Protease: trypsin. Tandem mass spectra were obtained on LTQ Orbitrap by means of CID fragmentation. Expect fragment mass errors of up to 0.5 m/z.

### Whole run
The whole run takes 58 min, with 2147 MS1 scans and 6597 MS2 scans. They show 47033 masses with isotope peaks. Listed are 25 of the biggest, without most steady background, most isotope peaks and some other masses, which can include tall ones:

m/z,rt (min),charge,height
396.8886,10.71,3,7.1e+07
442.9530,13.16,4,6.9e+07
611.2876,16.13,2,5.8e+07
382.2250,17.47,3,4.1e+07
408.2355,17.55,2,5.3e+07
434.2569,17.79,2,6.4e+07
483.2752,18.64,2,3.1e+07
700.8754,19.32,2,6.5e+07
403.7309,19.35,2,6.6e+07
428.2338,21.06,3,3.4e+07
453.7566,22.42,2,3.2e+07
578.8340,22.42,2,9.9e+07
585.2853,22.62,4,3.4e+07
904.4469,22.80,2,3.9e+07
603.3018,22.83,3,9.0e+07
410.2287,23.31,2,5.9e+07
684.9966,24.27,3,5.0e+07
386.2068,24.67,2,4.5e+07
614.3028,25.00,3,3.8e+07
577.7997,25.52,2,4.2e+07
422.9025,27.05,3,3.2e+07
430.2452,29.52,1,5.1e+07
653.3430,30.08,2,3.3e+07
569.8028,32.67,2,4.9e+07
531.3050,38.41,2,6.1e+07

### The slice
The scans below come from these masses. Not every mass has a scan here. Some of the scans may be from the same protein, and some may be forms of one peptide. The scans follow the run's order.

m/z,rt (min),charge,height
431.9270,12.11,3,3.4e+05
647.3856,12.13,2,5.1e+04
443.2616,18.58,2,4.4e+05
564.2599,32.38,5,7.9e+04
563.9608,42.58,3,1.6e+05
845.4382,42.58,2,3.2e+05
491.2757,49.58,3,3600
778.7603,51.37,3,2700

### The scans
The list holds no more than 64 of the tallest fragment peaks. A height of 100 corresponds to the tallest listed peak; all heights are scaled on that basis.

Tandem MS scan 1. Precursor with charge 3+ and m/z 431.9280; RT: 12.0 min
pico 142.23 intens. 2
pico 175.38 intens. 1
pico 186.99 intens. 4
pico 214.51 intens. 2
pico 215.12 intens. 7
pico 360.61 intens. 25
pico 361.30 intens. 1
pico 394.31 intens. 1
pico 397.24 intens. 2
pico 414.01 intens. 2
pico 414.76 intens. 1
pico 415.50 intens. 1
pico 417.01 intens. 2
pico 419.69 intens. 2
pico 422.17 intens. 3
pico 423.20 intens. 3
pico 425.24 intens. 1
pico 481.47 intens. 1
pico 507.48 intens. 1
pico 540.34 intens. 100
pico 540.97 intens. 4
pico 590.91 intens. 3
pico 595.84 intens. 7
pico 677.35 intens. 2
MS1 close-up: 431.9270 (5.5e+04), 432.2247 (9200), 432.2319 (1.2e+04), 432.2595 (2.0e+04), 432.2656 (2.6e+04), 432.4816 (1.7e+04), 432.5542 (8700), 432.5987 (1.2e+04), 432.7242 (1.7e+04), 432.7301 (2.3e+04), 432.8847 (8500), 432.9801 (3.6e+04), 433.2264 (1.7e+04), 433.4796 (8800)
Explained peaks: 540.34 = y9^2+, 360.61 = y9^3+, 590.91 = y10^2+, 215.12 = b2
Plausible peptides:
1) LTGVQHIELKR: very likely, 90%

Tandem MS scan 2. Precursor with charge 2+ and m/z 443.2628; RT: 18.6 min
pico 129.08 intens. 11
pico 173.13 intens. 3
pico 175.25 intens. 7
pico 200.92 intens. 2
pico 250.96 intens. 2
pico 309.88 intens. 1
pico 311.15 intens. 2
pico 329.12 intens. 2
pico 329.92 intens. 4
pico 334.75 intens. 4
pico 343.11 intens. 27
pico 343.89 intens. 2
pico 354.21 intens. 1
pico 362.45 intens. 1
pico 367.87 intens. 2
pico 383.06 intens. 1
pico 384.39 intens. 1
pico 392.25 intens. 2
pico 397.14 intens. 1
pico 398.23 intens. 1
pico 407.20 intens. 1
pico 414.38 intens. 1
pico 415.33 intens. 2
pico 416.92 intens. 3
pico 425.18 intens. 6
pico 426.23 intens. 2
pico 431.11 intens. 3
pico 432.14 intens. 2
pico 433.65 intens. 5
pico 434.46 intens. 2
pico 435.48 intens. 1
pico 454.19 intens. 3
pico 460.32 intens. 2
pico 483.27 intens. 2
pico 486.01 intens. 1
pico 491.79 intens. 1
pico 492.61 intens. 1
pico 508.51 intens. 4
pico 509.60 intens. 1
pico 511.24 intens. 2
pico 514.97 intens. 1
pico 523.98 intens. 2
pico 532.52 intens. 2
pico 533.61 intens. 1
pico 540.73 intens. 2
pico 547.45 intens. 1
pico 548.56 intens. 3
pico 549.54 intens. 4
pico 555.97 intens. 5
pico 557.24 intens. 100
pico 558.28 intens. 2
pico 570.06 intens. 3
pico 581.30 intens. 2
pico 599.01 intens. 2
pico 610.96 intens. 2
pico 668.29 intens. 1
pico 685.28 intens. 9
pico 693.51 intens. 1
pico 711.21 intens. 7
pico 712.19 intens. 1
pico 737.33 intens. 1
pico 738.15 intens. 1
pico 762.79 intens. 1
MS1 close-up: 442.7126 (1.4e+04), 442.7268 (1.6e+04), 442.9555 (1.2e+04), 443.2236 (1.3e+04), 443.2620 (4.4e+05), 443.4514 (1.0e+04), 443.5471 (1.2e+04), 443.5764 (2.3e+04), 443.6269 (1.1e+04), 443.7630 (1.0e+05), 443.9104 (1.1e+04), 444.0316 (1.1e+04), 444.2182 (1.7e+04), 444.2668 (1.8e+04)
Explained peaks: 557.24 = y5, 685.28 = y6, 343.11 = y6^2+, 200.92 = b2, 329.12 = b3, 129.08 = y1-H2O, 173.13 = a2, 558.28 = y5 13C
Plausible peptides:
1) AEKPANKK: very likely, 95%

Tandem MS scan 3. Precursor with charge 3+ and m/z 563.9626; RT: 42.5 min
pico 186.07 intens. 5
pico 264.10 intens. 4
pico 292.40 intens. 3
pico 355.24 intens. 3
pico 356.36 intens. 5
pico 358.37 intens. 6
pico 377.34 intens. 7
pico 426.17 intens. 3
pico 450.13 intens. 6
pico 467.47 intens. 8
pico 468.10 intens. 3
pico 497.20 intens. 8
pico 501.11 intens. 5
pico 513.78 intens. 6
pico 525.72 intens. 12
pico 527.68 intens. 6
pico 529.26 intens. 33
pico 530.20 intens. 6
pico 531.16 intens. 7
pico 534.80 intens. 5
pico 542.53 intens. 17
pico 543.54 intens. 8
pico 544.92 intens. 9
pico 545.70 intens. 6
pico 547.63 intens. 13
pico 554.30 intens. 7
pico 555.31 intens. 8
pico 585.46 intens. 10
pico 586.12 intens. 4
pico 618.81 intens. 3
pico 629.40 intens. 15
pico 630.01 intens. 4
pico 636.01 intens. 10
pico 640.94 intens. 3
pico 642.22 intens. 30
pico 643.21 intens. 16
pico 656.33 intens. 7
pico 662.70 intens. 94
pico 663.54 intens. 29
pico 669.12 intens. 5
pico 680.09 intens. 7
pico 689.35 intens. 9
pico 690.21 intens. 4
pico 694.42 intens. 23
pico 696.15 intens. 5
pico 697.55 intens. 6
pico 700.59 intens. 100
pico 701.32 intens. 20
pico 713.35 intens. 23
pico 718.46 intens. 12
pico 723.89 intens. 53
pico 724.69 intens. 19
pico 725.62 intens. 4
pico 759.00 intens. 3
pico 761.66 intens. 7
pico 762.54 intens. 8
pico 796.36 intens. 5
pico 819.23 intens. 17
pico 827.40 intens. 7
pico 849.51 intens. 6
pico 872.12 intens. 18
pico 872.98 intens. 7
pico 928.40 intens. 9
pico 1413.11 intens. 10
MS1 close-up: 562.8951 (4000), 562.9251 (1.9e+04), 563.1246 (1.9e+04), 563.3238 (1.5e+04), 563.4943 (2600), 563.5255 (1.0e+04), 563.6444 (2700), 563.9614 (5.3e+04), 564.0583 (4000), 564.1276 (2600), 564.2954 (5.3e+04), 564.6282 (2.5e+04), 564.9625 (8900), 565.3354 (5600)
Explained peaks: 723.89 = y13^2+, 525.72 = y14^3+, 796.36 = b7, 547.63 = b10^2+ or y10^2+
Plausible peptides:
1) DQSHQLSANLQLAHK: very likely, 90%

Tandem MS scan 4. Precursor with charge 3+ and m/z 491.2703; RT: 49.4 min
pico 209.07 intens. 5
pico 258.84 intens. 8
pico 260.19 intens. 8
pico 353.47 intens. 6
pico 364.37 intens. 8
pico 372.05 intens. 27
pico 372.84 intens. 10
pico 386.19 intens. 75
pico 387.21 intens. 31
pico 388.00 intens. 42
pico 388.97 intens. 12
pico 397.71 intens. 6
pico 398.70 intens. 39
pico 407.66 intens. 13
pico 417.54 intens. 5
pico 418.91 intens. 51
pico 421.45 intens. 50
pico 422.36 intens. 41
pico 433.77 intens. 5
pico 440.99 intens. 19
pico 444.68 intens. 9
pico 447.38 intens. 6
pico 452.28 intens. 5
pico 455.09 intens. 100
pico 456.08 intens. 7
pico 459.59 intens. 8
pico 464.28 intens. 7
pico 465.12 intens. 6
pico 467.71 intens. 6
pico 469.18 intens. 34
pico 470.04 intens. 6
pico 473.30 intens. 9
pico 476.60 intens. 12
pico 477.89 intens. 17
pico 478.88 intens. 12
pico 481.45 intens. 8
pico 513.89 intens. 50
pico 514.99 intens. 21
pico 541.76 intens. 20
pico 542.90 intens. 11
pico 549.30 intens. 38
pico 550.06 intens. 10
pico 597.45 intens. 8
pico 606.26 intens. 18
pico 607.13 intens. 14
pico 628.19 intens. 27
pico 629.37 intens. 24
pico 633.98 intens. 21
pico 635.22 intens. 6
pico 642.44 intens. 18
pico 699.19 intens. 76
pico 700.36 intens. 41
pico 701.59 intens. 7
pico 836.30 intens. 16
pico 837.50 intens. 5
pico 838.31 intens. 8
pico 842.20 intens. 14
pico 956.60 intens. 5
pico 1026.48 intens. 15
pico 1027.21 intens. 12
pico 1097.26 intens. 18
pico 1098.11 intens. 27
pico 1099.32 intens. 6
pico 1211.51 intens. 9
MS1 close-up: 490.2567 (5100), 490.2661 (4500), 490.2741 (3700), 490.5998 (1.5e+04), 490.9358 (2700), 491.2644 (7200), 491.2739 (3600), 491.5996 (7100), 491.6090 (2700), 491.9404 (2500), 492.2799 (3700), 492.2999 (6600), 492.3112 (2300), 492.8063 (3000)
Explained peaks: 388.00 = b4, 388.97 = b4 13C
Plausible peptides:
1) SDANKLDVLNARR: likely, 65%

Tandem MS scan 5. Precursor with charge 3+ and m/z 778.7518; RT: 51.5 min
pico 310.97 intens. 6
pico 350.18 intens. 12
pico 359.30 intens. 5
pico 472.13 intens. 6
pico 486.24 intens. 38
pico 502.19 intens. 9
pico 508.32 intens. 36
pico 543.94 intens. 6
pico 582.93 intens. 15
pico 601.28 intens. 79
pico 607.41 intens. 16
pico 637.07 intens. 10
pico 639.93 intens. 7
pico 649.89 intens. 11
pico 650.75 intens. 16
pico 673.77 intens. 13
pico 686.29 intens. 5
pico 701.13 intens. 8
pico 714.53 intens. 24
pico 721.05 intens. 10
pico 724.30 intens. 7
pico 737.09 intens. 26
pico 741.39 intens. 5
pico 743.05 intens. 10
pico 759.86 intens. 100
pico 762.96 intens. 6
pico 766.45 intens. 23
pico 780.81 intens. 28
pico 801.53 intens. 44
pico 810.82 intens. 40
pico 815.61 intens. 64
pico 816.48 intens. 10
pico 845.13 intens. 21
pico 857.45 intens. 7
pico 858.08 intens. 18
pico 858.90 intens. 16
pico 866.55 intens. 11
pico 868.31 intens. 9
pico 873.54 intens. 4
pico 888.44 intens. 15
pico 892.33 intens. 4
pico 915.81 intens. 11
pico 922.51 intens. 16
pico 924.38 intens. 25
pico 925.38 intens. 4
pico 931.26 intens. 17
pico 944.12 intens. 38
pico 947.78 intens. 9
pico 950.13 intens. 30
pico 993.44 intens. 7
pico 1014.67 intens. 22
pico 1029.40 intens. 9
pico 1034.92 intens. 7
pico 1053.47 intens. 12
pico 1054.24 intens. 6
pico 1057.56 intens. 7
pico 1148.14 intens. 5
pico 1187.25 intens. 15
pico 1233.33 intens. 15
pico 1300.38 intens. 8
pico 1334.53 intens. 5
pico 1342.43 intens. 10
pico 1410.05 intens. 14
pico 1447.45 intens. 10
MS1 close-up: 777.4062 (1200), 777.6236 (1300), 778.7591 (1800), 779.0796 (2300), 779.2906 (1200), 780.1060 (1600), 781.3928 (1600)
Explained peaks: 486.24 = y4, 601.28 = y5, 714.53 = y6, 472.13 = b5, 686.29 = b7, 944.12 = b9, 650.75 = b12^2+, 724.30 = b13^2+, 810.82 = b15^2+, 924.38 = b17^2+, 1029.40 = b19^2+, 922.51 = y16-H2O^2+, 993.44 = y18-H2O^2+, 801.53 = b15-H2O^2+, 858.08 = b16-H2O^2+, 759.86 = y13^2+ or b14^2+
Plausible peptides:
1) LTDAATLEEDKLFATLDPLTR as its M+1 isotope: very likely, 90%
2) C(cam)LRESQLYRQIAVVIDSQR: long shot, 5%
The fragments do not clearly separate these candidates.
From: GTPase HflX (hflX, A0A2T5IKH8)

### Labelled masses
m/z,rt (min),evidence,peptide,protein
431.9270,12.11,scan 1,LTGVQHIELKR,-
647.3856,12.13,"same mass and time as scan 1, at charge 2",LTGVQHIELKR,-
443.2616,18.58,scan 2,AEKPANKK,-
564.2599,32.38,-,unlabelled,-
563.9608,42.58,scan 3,DQSHQLSANLQLAHK,-
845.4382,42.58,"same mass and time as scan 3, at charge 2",DQSHQLSANLQLAHK,-
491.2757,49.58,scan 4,SDANKLDVLNARR (uncertain),-
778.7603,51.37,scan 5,LTDAATLEEDKLFATLDPLTR as its M+1 isotope,hflX